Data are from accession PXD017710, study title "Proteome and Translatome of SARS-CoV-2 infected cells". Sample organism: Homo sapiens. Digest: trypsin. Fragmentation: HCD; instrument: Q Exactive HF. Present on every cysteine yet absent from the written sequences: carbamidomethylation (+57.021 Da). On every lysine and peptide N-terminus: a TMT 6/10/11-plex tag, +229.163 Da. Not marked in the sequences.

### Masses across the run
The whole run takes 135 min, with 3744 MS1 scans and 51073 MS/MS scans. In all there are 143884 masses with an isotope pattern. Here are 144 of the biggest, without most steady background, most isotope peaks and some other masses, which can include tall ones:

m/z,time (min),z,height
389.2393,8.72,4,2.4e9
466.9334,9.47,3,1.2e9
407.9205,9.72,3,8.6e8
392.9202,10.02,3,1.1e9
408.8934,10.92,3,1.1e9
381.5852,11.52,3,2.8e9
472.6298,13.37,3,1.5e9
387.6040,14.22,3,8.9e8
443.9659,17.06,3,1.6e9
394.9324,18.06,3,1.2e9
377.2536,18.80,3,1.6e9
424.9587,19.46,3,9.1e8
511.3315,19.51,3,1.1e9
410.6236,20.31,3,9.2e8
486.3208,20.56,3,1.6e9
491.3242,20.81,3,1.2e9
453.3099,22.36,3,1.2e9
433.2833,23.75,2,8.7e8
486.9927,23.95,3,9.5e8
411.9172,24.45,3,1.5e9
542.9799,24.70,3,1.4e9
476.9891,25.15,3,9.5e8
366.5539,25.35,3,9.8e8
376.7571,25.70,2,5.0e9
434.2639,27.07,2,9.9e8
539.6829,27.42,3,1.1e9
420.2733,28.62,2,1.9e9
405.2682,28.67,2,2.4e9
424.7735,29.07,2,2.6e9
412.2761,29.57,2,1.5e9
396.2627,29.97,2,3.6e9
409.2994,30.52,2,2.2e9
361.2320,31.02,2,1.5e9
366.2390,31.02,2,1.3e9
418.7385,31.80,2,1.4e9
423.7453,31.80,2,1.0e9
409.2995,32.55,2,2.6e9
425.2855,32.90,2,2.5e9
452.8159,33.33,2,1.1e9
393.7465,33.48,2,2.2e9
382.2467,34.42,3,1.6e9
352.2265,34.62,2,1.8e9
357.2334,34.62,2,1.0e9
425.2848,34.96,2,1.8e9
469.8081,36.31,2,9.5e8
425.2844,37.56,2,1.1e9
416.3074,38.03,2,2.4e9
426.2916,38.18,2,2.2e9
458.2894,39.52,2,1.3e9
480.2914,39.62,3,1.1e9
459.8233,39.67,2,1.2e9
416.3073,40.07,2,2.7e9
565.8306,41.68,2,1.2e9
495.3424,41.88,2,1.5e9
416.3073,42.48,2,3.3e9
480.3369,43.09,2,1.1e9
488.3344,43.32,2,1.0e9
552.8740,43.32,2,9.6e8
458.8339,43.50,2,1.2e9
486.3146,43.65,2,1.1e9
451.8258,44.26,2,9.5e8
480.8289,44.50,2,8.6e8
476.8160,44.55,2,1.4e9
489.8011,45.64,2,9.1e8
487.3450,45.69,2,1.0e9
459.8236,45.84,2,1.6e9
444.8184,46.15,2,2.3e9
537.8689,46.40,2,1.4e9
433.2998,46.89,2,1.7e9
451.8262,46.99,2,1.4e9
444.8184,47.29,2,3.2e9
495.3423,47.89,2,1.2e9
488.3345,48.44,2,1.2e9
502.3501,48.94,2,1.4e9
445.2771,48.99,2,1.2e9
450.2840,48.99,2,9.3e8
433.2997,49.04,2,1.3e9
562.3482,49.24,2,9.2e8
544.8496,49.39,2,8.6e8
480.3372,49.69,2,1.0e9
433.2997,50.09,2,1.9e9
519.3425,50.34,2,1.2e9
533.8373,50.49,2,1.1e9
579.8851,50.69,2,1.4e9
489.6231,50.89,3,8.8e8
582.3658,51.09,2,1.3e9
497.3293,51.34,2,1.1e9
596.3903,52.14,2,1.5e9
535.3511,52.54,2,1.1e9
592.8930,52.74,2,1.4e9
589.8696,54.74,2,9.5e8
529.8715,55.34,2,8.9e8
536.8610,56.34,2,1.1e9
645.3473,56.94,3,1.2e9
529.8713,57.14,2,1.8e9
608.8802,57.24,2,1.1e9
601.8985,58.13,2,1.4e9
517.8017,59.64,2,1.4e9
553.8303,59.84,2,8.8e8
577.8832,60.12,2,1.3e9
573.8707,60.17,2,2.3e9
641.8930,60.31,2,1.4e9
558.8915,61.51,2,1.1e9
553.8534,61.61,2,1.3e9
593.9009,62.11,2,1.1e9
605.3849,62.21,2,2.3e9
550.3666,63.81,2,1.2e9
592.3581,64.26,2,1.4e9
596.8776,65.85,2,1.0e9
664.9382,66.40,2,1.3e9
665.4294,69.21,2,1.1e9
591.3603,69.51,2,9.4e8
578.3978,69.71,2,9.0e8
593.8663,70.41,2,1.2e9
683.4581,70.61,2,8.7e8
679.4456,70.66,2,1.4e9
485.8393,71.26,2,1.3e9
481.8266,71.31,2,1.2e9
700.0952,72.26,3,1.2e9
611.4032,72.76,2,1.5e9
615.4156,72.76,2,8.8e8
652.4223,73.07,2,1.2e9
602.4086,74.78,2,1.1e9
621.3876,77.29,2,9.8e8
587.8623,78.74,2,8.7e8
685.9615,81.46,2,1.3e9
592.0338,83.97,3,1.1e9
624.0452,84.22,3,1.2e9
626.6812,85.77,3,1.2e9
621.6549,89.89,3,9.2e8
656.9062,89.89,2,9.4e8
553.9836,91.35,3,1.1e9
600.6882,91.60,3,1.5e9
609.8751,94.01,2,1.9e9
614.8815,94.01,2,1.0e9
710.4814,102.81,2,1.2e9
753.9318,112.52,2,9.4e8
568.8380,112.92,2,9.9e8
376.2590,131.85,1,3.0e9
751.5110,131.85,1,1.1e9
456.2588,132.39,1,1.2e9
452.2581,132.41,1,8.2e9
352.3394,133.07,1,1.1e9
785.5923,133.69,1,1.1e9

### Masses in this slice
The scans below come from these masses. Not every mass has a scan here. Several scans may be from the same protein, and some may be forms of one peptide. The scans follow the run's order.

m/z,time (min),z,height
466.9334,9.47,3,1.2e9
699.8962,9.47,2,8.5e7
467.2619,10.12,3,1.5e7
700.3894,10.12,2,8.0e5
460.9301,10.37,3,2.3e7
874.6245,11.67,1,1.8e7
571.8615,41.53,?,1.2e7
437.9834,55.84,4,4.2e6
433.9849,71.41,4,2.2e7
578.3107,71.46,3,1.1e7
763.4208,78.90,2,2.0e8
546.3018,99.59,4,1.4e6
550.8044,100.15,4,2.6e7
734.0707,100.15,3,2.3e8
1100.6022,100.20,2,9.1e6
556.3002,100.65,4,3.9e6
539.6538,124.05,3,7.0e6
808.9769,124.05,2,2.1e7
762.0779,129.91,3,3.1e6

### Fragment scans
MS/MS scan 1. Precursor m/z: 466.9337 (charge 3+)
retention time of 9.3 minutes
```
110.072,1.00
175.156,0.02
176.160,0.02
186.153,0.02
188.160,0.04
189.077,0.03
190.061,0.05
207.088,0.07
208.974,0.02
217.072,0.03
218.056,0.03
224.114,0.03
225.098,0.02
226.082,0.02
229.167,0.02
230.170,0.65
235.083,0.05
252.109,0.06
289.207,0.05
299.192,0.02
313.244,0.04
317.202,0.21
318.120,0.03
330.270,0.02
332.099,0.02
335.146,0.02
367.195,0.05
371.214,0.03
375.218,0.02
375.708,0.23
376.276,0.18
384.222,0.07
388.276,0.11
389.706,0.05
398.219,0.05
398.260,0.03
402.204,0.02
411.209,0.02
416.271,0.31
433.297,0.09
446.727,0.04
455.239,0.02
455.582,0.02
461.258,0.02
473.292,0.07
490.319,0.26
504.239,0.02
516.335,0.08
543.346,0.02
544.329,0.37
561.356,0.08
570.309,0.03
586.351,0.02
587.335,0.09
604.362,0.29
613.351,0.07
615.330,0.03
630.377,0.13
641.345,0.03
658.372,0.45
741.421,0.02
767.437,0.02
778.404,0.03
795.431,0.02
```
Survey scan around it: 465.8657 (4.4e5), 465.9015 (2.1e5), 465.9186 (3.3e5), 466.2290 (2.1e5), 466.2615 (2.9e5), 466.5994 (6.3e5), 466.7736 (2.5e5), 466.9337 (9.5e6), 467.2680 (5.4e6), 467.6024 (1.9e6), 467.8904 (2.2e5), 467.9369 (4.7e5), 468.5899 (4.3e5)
Putative peptide: SVQNHNNK
Est. probability: 0.99
Peak annotations: 110.072: Imm-H, 224.114: int. NH-CO, 230.170: cleaved tag, 252.109: int. NH, 289.207: a1, 317.202: b1, 371.214: y4++, 376.276: y1, 388.276: a2, 389.706: b5-NH3++, 398.219: b5++, 398.260: b2-H2O, 416.271: b2, 446.727: b6-NH3++, 455.239: b6++, 461.258: parent-NH3+++, 473.292: y2-NH3, 490.319: y2, 516.335: a3, 544.329: b3, 586.351: y3-H2O, 587.335: y3-NH3, 604.362: y3, 630.377: a4, 641.345: b4-NH3, 658.372: b4, 741.421: y4, 767.437: a5, 778.404: b5-NH3, 795.431: b5

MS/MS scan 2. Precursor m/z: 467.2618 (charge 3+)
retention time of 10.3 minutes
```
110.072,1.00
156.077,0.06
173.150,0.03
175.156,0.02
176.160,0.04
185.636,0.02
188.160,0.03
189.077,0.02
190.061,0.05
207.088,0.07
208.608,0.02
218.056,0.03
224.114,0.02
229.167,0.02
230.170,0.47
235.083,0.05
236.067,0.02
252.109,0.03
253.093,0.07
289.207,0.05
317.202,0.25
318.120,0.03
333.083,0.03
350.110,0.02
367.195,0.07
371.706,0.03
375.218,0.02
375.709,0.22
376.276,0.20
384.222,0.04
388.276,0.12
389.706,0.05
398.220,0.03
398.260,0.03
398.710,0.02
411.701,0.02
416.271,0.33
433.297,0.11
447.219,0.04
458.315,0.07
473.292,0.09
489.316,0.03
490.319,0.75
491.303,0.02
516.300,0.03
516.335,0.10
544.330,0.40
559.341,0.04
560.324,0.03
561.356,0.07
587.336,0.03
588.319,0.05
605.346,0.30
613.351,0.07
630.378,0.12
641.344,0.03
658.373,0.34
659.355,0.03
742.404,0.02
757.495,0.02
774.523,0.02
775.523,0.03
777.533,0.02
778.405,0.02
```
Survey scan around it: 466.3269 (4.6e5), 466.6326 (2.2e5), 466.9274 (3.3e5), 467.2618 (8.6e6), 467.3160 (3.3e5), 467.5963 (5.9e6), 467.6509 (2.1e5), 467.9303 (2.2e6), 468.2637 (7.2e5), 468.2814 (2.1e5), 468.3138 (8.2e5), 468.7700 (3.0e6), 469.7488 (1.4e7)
Compared with scan 1, this peptide measures about 0.98 Da heavier. Shared peaks include scan 1's b1, b2, b3, b4, b5++, y1 and y2. Shifted by that mass, divided by the ion's charge: scan 1's y3 to 605.346, y4 to 742.404, y4++ to 371.706.
Putative peptide: SVQNHN[+0.9840]NK
Est. probability: 0.95
Peak annotations: 110.072: Imm-H, 224.114: int. NH-CO, 230.170: cleaved tag, 252.109: int. NH, 253.093: int. HN[+0.9840], 289.207: a1, 317.202: b1, 371.706: y4++, 376.276: y1, 388.276: a2, 389.706: b5-NH3++, 398.220: b5++, 398.260: b2-H2O, 416.271: b2, 447.219: b6-NH3++, 473.292: y2-NH3, 490.319: y2, 516.335: a3, 544.330: b3, 587.336: y3-H2O, 588.319: y3-NH3, 605.346: y3, 630.378: a4, 641.344: b4-NH3, 658.373: b4, 742.404: y4, 778.405: b5-NH3

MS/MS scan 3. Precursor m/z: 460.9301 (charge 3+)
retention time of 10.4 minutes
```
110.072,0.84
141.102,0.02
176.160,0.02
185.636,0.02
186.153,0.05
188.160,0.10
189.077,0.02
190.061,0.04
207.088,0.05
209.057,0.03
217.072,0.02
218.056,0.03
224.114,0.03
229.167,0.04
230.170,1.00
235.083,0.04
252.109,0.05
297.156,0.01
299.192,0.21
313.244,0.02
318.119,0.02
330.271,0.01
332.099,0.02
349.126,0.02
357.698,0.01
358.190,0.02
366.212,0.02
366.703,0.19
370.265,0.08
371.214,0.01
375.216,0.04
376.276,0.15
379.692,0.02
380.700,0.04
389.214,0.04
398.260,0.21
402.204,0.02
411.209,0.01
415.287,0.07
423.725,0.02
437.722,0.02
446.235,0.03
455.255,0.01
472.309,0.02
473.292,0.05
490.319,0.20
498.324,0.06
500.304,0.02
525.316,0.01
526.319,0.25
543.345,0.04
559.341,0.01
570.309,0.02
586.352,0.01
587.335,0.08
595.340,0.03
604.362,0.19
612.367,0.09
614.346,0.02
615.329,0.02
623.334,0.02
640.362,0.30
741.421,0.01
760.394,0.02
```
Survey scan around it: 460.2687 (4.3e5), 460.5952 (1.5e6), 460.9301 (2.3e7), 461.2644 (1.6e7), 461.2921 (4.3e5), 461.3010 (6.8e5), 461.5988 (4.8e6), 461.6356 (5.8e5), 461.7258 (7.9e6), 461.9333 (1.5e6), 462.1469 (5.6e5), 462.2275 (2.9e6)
Compared with scan 1, this peptide measures about 18.01 Da lighter. Shared peaks include that scan's y1, y2, y3, y4 and y4++. Moved by the same mass, divided by the ion's charge: scan 1's b1 to 299.192, b2 to 398.260, b3 to 526.319, b4 to 640.362, b5++ to 389.214.
Putative peptide: S[-18.0106]VQNHNNK
Est. probability: 0.90
Peak annotations: 110.072: Imm-H, 224.114: int. NH-CO, 230.170: cleaved tag, 252.109: int. NH, 299.192: b1, 370.265: a2, 371.214: y4++, 376.276: y1, 380.700: b5-NH3++, 389.214: b5++, 398.260: b2, 437.722: b6-NH3++, 446.235: b6++, 455.255: parent-NH3+++, 472.309: y2-H2O, 473.292: y2-NH3, 490.319: y2, 498.324: a3, 526.319: b3, 586.352: y3-H2O, 587.335: y3-NH3, 604.362: y3, 612.367: a4, 623.334: b4-NH3, 640.362: b4, 741.421: y4, 760.394: b5-NH3

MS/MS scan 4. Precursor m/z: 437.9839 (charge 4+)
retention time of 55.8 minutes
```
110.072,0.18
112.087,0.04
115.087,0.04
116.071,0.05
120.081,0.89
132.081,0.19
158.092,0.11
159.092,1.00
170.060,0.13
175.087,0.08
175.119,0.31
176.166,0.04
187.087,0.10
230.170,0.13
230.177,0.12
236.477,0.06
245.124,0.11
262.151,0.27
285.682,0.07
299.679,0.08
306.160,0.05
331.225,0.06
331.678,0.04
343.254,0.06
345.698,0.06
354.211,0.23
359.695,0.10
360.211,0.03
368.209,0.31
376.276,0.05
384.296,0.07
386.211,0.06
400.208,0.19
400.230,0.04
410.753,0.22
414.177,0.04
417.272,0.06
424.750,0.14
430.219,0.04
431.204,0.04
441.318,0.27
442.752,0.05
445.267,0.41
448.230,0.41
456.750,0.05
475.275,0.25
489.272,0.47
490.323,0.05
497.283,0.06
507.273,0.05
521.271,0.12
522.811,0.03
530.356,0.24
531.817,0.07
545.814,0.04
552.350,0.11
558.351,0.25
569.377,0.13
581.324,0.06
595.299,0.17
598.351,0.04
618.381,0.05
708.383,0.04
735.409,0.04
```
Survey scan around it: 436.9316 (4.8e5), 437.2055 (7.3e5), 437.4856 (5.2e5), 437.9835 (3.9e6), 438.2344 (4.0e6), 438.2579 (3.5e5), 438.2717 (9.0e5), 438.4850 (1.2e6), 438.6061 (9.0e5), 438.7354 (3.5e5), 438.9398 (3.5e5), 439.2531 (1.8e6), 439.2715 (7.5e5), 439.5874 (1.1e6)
Putative peptide: M[+15.9949]REHLELFWSR
Est. probability: 0.99
Peak annotations: 110.072: Imm-H, 112.087: Imm-R-NH3, 120.081: Imm-F, 158.092: y1-NH3, 159.092: Imm-W, 175.119: y1, 230.170: cleaved tag, 245.124: y2-NH3, 262.151: y2, 331.678: b3++, 400.208: b4++, 430.219: y3-H2O, 431.204: y3-NH3, 448.230: y3, 456.750: b5++, 521.271: b6++, 595.299: y4, 598.351: b3-CH4SO, 708.383: y5, 735.409: b4-CH4SO

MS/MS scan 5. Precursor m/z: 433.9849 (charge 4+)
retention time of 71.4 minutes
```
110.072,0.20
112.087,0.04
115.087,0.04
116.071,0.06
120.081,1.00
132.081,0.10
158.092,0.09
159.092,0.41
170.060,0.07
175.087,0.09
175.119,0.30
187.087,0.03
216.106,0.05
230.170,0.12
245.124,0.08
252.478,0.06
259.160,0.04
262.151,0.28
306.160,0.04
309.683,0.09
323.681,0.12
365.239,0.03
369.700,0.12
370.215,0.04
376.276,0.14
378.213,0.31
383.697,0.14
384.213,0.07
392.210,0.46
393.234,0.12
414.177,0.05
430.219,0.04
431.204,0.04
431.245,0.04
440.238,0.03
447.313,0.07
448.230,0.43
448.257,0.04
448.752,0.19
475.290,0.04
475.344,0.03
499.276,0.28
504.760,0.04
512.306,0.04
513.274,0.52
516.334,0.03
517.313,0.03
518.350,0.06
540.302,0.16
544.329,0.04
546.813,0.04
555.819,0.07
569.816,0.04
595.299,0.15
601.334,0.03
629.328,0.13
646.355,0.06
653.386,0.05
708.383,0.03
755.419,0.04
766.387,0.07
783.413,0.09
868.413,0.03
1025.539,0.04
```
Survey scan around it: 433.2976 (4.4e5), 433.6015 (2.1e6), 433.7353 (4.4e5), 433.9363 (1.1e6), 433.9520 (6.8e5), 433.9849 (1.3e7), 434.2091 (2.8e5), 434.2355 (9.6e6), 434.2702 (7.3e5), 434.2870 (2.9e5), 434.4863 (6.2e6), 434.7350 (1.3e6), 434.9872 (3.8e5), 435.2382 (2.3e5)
Against scan 4, the neutral mass is about 16.00 Da lighter. Shared peaks include that scan's y1, y2, y3, y4 and y5. Shifted by that mass, divided by the ion's charge: that scan's b3++ to 323.681, b4++ to 392.210, b5++ to 448.752, b6++ to 513.274.
Putative peptide: MREHLELFWSR
Est. probability: 0.99
Peak annotations: 110.072: Imm-H, 112.087: Imm-R-NH3, 120.081: Imm-F, 158.092: y1-NH3, 159.092: Imm-W, 175.119: y1, 216.106: y3-NH3++, 230.170: cleaved tag, 245.124: y2-NH3, 259.160: b2++, 262.151: y2, 323.681: b3++, 383.697: b4-NH3++, 392.210: b4++, 430.219: y3-H2O, 431.204: y3-NH3, 440.238: b5-NH3++, 448.230: y3, 448.752: b5++, 504.760: b6-NH3++, 513.274: b6++, 517.313: b2, 569.816: b7++, 595.299: y4, 629.328: b3-NH3, 646.355: b3, 708.383: y5, 755.419: a4, 766.387: b4-NH3, 783.413: b4, 1025.539: b6

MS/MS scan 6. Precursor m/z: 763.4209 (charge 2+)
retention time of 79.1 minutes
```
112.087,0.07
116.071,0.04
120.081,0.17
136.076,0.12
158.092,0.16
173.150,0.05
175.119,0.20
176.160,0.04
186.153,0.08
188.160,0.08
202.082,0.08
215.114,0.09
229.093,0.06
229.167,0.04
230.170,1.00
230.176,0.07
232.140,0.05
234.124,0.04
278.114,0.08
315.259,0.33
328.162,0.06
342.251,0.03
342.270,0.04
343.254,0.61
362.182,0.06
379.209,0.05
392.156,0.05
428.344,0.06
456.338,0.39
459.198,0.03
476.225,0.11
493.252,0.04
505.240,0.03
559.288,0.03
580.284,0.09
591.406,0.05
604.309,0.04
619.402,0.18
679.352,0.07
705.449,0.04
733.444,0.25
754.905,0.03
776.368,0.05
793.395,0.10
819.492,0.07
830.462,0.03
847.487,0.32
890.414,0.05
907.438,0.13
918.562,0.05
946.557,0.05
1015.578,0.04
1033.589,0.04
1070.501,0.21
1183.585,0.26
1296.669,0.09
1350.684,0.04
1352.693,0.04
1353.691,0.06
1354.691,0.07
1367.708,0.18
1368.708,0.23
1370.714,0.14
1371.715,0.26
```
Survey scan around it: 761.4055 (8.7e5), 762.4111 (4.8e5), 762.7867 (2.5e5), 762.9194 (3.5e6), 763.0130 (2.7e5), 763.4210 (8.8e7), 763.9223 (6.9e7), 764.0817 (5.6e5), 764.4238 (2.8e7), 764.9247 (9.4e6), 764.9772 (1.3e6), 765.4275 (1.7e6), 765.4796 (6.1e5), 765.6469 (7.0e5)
Putative peptide: LLYNNVSNFGR
Est. probability: 0.99
Peak annotations: 112.087: Imm-R-NH3, 120.081: Imm-F, 136.076: Imm-Y, 158.092: y1-NH3, 175.119: y1, 202.082: int. SN, 215.114: y2-NH3, 229.093: int. NN, 230.170: cleaved tag, 232.140: y2, 278.114: int. YN, 315.259: a1, 328.162: int. NNV, 343.254: b1, 362.182: y3-NH3, 379.209: y3, 392.156: int. YNN, 428.344: a2, 456.338: b2, 476.225: y4-NH3, 493.252: y4, 505.240: int. LYNN, 580.284: y5, 591.406: a3, 619.402: b3, 679.352: y6, 705.449: a4, 733.444: b4, 754.905: parent-NH3++, 776.368: y7-NH3, 793.395: y7, 819.492: a5, 830.462: b5-NH3, 847.487: b5, 890.414: y8-NH3, 907.438: y8, 918.562: a6, 946.557: b6, 1015.578: b7-H2O, 1033.589: b7, 1070.501: y9, 1183.585: y10

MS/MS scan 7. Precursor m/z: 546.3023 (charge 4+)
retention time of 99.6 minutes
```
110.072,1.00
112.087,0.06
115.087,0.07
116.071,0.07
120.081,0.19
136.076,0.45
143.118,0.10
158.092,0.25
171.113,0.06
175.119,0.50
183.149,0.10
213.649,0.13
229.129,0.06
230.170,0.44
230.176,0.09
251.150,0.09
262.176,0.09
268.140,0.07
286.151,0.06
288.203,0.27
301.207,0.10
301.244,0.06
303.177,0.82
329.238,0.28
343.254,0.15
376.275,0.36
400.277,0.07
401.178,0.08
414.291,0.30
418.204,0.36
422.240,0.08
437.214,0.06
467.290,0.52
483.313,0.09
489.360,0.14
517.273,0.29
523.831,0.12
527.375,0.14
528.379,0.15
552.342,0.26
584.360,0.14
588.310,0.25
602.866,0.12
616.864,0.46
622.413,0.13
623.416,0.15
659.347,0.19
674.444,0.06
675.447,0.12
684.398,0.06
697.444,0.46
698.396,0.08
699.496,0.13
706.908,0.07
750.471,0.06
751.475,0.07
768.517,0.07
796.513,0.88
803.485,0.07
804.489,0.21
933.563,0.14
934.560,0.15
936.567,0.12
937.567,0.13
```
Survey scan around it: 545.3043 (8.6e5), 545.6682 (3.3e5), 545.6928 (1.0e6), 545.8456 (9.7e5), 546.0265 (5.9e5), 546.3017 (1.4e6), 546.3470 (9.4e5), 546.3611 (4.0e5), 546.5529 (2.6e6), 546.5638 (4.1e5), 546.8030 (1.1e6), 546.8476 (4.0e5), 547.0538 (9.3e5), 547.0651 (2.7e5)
Putative peptide: LAS[-18.0106]TLVHLGEYQAAVDGAR
Est. probability: 0.80
Lower-ranked matches: LAST[-18.0106]LVHLGEYQAAVDGAR, 0.10
Peak annotations for the first candidate: 110.072: Imm-H, 112.087: Imm-R-NH3, 136.076: Imm-Y, 143.118: int. LG-CO, 158.092: y1-NH3, 171.113: int. LG, 175.119: y1, 229.129: y2-NH3, 230.170: cleaved tag, 251.150: int. HL, 286.151: y3-NH3, 303.177: y3, 343.254: b1, 401.178: y4-NH3, 414.291: b2, 418.204: y4, 437.214: int. HLGE, 467.290: b7++, 483.313: b3, 517.273: y5, 523.831: b8++, 552.342: b9++, 584.360: b4, 588.310: y6, 616.864: b10++, 659.347: y7, 697.444: b5, 698.396: b11++, 768.517: a6, 796.513: b6, 933.563: b7, 934.560: b7 isotope

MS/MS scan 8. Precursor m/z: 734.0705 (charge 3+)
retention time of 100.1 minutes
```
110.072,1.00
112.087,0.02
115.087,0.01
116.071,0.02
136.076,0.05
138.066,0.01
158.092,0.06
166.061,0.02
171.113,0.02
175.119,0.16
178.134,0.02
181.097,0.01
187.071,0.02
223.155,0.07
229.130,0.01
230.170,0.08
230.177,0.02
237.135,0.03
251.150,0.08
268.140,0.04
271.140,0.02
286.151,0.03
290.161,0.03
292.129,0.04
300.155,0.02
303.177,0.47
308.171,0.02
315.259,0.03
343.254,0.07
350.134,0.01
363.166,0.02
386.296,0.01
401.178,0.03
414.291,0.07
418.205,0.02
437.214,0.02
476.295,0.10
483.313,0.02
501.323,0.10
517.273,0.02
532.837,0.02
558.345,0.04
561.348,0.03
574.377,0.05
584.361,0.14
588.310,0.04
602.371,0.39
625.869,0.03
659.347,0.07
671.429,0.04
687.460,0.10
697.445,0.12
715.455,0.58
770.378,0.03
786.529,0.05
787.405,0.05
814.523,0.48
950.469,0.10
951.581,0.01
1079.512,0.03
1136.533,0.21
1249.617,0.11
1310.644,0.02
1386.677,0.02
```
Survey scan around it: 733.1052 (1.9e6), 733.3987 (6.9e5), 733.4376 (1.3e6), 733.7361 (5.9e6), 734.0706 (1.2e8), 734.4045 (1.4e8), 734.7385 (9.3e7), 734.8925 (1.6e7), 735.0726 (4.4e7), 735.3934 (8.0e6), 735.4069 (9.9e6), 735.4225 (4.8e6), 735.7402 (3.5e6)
Putative peptide: LASTLVHLGEYQAAVDGAR
Est. probability: 0.99
Peak annotations: 110.072: Imm-H, 112.087: Imm-R-NH3, 136.076: Imm-Y, 158.092: y1-NH3, 171.113: int. LG, 175.119: y1, 187.071: int. GE, 223.155: int. HL-CO, 229.130: y2-NH3, 230.170: cleaved tag, 237.135: int. VH, 251.150: int. HL, 271.140: int. QAA, 286.151: y3-NH3, 292.129: int. YQ, 300.155: int. LGE, 303.177: y3, 308.171: int. HLG, 315.259: a1, 343.254: b1, 350.134: int. GEY, 363.166: int. YQA, 386.296: a2, 401.178: y4-NH3, 414.291: b2, 418.205: y4, 437.214: int. HLGE, 476.295: b7++, 483.313: b3-H2O, 501.323: b3, 517.273: y5, 532.837: b8++, 561.348: b9++, 574.377: a4, 584.361: b4-H2O, 588.310: y6, 602.371: b4, 625.869: b10++, 659.347: y7, 687.460: a5, 697.445: b5-H2O, 715.455: b5, 770.378: y8-NH3, 786.529: a6, 787.405: y8, 814.523: b6, 950.469: y9, 951.581: b7, 1079.512: y10, 1136.533: y11, 1249.617: y12, 1386.677: y13

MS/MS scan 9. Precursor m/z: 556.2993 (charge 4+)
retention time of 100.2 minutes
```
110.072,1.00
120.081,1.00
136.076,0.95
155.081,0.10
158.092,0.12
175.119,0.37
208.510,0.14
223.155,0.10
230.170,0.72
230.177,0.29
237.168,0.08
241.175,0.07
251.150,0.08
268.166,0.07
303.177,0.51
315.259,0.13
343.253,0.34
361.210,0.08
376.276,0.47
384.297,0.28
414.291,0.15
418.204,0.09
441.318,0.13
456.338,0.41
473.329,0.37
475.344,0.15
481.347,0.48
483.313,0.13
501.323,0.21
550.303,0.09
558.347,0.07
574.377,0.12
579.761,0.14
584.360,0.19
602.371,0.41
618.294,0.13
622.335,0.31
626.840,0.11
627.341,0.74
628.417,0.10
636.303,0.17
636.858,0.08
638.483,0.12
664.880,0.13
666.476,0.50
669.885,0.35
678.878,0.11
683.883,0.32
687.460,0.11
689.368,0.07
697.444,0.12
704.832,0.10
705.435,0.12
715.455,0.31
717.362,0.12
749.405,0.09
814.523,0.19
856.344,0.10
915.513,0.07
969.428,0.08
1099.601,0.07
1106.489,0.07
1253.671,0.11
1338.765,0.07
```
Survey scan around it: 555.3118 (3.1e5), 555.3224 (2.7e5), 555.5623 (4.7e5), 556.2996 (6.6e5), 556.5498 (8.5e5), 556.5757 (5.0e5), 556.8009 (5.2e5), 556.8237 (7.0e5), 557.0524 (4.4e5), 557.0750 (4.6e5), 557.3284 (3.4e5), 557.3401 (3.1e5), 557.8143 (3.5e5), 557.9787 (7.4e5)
Against scan 8, this peptide measures about 21.98 Da heavier. The peaks in common include scan 8's b2, b3, b4, b5, b6, y1, y3 and y4. Moved by the same mass, divided by the ion's charge: that scan's b10++ to 636.858.
Putative peptide: LASTLVHLGEYQAAVDGAR + a sodium ion in place of a proton (+21.982 Da) (site open)
Est. probability: 0.90
Peak annotations: 110.072: Imm-H, 136.076: Imm-Y, 158.092: y1-NH3, 175.119: y1, 223.155: int. HL-CO, 230.170: cleaved tag, 251.150: int. HL, 303.177: y3, 315.259: a1, 343.253: b1, 414.291: b2, 418.204: y4, 473.329: a3, 483.313: b3-H2O, 501.323: b3, 574.377: a4, 579.761: y11++, 584.360: b4-H2O, 602.371: b4, 636.303: y12++, 636.858: b10++, 687.460: a5, 697.444: b5-H2O, 704.832: y13++, 715.455: b5, 814.523: b6

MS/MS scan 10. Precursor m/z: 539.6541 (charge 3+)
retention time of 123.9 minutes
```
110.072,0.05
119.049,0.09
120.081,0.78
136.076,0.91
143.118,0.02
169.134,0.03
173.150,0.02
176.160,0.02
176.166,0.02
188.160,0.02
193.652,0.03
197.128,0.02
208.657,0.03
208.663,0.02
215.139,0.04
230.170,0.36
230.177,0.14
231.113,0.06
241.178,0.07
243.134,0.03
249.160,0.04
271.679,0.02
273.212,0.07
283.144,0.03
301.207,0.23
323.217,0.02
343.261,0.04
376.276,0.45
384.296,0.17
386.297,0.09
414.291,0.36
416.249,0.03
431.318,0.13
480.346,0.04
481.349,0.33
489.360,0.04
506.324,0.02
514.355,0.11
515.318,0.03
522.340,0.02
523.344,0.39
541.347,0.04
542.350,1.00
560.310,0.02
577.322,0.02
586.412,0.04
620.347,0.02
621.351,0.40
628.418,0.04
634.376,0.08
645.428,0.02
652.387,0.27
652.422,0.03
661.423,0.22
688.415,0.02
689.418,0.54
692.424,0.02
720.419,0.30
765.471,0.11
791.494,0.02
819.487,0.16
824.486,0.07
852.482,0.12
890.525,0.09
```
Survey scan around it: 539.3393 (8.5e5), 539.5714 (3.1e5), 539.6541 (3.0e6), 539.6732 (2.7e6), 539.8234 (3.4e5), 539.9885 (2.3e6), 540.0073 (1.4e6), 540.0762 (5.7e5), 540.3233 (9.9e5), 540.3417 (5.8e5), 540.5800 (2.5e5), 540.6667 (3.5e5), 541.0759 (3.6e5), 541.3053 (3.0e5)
Putative peptide: AIQFYLEFK
Est. probability: 0.99
Peak annotations: 120.081: Imm-F, 136.076: Imm-Y, 215.139: int. LE-CO, 230.170: cleaved tag, 243.134: int. LE, 273.212: a1, 301.207: b1, 376.276: y1, 386.297: a2, 414.291: b2, 514.355: a3, 523.344: y2, 542.350: b3, 634.376: y3-H2O, 652.387: y3, 661.423: a4, 689.418: b4, 765.471: y4, 824.486: a5, 852.482: b5

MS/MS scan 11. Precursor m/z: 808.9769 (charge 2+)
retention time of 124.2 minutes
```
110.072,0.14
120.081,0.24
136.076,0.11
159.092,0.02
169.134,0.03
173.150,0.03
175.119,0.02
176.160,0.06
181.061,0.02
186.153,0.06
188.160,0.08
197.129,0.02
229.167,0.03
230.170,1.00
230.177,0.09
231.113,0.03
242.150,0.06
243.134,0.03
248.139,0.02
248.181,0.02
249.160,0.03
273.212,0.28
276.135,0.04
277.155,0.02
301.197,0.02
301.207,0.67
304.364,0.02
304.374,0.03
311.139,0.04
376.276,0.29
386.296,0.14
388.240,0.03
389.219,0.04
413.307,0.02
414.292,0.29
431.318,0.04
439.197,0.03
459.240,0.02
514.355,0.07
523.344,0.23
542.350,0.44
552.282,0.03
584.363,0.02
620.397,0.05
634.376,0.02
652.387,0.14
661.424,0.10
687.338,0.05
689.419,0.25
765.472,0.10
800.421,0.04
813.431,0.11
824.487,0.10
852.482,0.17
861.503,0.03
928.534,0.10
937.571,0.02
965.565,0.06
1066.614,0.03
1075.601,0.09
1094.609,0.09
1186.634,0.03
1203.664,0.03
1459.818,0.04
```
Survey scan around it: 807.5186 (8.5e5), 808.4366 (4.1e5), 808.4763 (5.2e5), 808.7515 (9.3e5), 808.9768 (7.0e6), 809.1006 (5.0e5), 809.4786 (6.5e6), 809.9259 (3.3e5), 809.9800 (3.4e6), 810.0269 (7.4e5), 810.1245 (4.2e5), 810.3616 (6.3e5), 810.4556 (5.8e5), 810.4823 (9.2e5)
The same neutral mass as scan 10, at another charge and at about the same time. Recurring here: that scan's b2, b3, b4, b5, y1, y2, y3 and y4.
Putative peptide: AIQFYLEFK
Est. probability: 0.99
Peak annotations: 120.081: Imm-F, 136.076: Imm-Y, 230.170: cleaved tag, 242.150: int. IQ, 243.134: int. LE, 248.139: int. QF-CO, 249.160: int. YL-CO, 273.212: a1, 276.135: int. QF, 277.155: int. YL, 301.207: b1, 311.139: int. FY, 376.276: y1, 386.296: a2, 389.219: int. IQF, 414.292: b2, 439.197: int. QFY, 514.355: a3, 523.344: y2, 542.350: b3, 552.282: int. IQFY, 634.376: y3-H2O, 652.387: y3, 661.424: a4, 689.419: b4, 765.472: y4, 824.487: a5, 852.482: b5, 928.534: y5, 937.571: a6, 965.565: b6, 1066.614: a7, 1075.601: y6, 1094.609: b7, 1186.634: y7-NH3, 1203.664: y7

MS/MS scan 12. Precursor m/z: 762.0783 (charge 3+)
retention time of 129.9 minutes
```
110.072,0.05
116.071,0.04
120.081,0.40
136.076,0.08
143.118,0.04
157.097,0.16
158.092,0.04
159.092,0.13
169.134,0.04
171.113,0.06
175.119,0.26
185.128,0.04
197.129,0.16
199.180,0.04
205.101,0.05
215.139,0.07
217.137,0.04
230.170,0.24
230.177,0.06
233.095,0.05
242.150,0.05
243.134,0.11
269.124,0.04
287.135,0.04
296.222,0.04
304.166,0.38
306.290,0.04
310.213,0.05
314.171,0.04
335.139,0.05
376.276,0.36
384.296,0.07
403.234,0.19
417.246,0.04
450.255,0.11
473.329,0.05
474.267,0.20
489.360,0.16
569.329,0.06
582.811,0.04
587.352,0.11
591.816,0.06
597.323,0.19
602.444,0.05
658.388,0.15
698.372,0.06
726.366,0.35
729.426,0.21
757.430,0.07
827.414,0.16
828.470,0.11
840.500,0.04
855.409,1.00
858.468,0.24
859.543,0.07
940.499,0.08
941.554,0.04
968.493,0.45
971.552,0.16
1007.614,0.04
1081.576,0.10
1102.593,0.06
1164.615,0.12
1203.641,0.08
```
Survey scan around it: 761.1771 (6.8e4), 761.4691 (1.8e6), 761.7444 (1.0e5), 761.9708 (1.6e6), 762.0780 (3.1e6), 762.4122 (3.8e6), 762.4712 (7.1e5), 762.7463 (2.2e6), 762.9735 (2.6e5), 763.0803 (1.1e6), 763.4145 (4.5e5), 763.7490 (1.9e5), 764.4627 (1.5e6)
Putative peptide: GYFEELITMLEAALGLER
Est. probability: 0.99
Peak annotations: 120.081: Imm-F, 136.076: Imm-Y, 143.118: int. LG-CO, 158.092: y1-NH3, 171.113: int. LG, 175.119: y1, 185.128: int. AL, 197.129: int. IT-H2O, 205.101: int. TM-CO, 215.139: int. IT, 230.170: cleaved tag, 233.095: int. TM, 242.150: int. ALG, 243.134: int. EL, 287.135: y2-NH3, 314.171: int. LEA, 417.246: y3, 450.255: b2, 474.267: y4, 569.329: a3, 587.352: y5, 597.323: b3, 658.388: y6, 698.372: a4, 726.366: b4, 729.426: y7, 827.414: a5, 855.409: b5, 858.468: y8, 940.499: a6, 968.493: b6, 971.552: y9, 1081.576: b7, 1102.593: y10, 1164.615: b8-H2O, 1203.641: y11

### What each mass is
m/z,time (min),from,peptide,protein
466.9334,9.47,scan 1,SVQNHNNK,CLTC
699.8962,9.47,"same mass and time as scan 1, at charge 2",SVQNHNNK,CLTC
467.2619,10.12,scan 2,SVQNHN[+0.9840]NK,CLTC
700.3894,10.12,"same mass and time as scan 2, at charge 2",SVQNHN[+0.9840]NK,CLTC
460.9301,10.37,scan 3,S[-18.0106]VQNHNNK,CLTC
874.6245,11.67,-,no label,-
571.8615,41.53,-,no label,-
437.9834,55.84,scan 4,M[+15.9949]REHLELFWSR,CLTC
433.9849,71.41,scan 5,MREHLELFWSR,CLTC
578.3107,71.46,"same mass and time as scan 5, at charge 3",MREHLELFWSR,CLTC
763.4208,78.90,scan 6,LLYNNVSNFGR,CLTC
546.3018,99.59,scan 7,LAS[-18.0106]TLVHLGEYQAAVDGAR (site uncertain),CLTC
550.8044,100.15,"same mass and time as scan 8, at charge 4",LASTLVHLGEYQAAVDGAR,CLTC
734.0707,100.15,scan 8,LASTLVHLGEYQAAVDGAR,CLTC
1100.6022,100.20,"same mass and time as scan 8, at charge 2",LASTLVHLGEYQAAVDGAR,CLTC
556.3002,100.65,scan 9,LASTLVHLGEYQAAVDGAR with a sodium ion in place of a proton (+21.982 Da); the site is not settled,CLTC
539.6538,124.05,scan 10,AIQFYLEFK,CLTC
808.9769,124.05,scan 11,AIQFYLEFK,CLTC
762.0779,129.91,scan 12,GYFEELITMLEAALGLER,CLTC

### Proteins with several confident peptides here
- Scans 1, 2, 3, 4, 5, 6, 7, 8, 9, 10, 11 and 12: 6 peptides of Clathrin heavy chain 1 (CLTC, Q00610). These scans cover residues 1216-1245, 1294-1311, 1332-1342, 1407-1415 and 1454-1461 of its 1675 residues.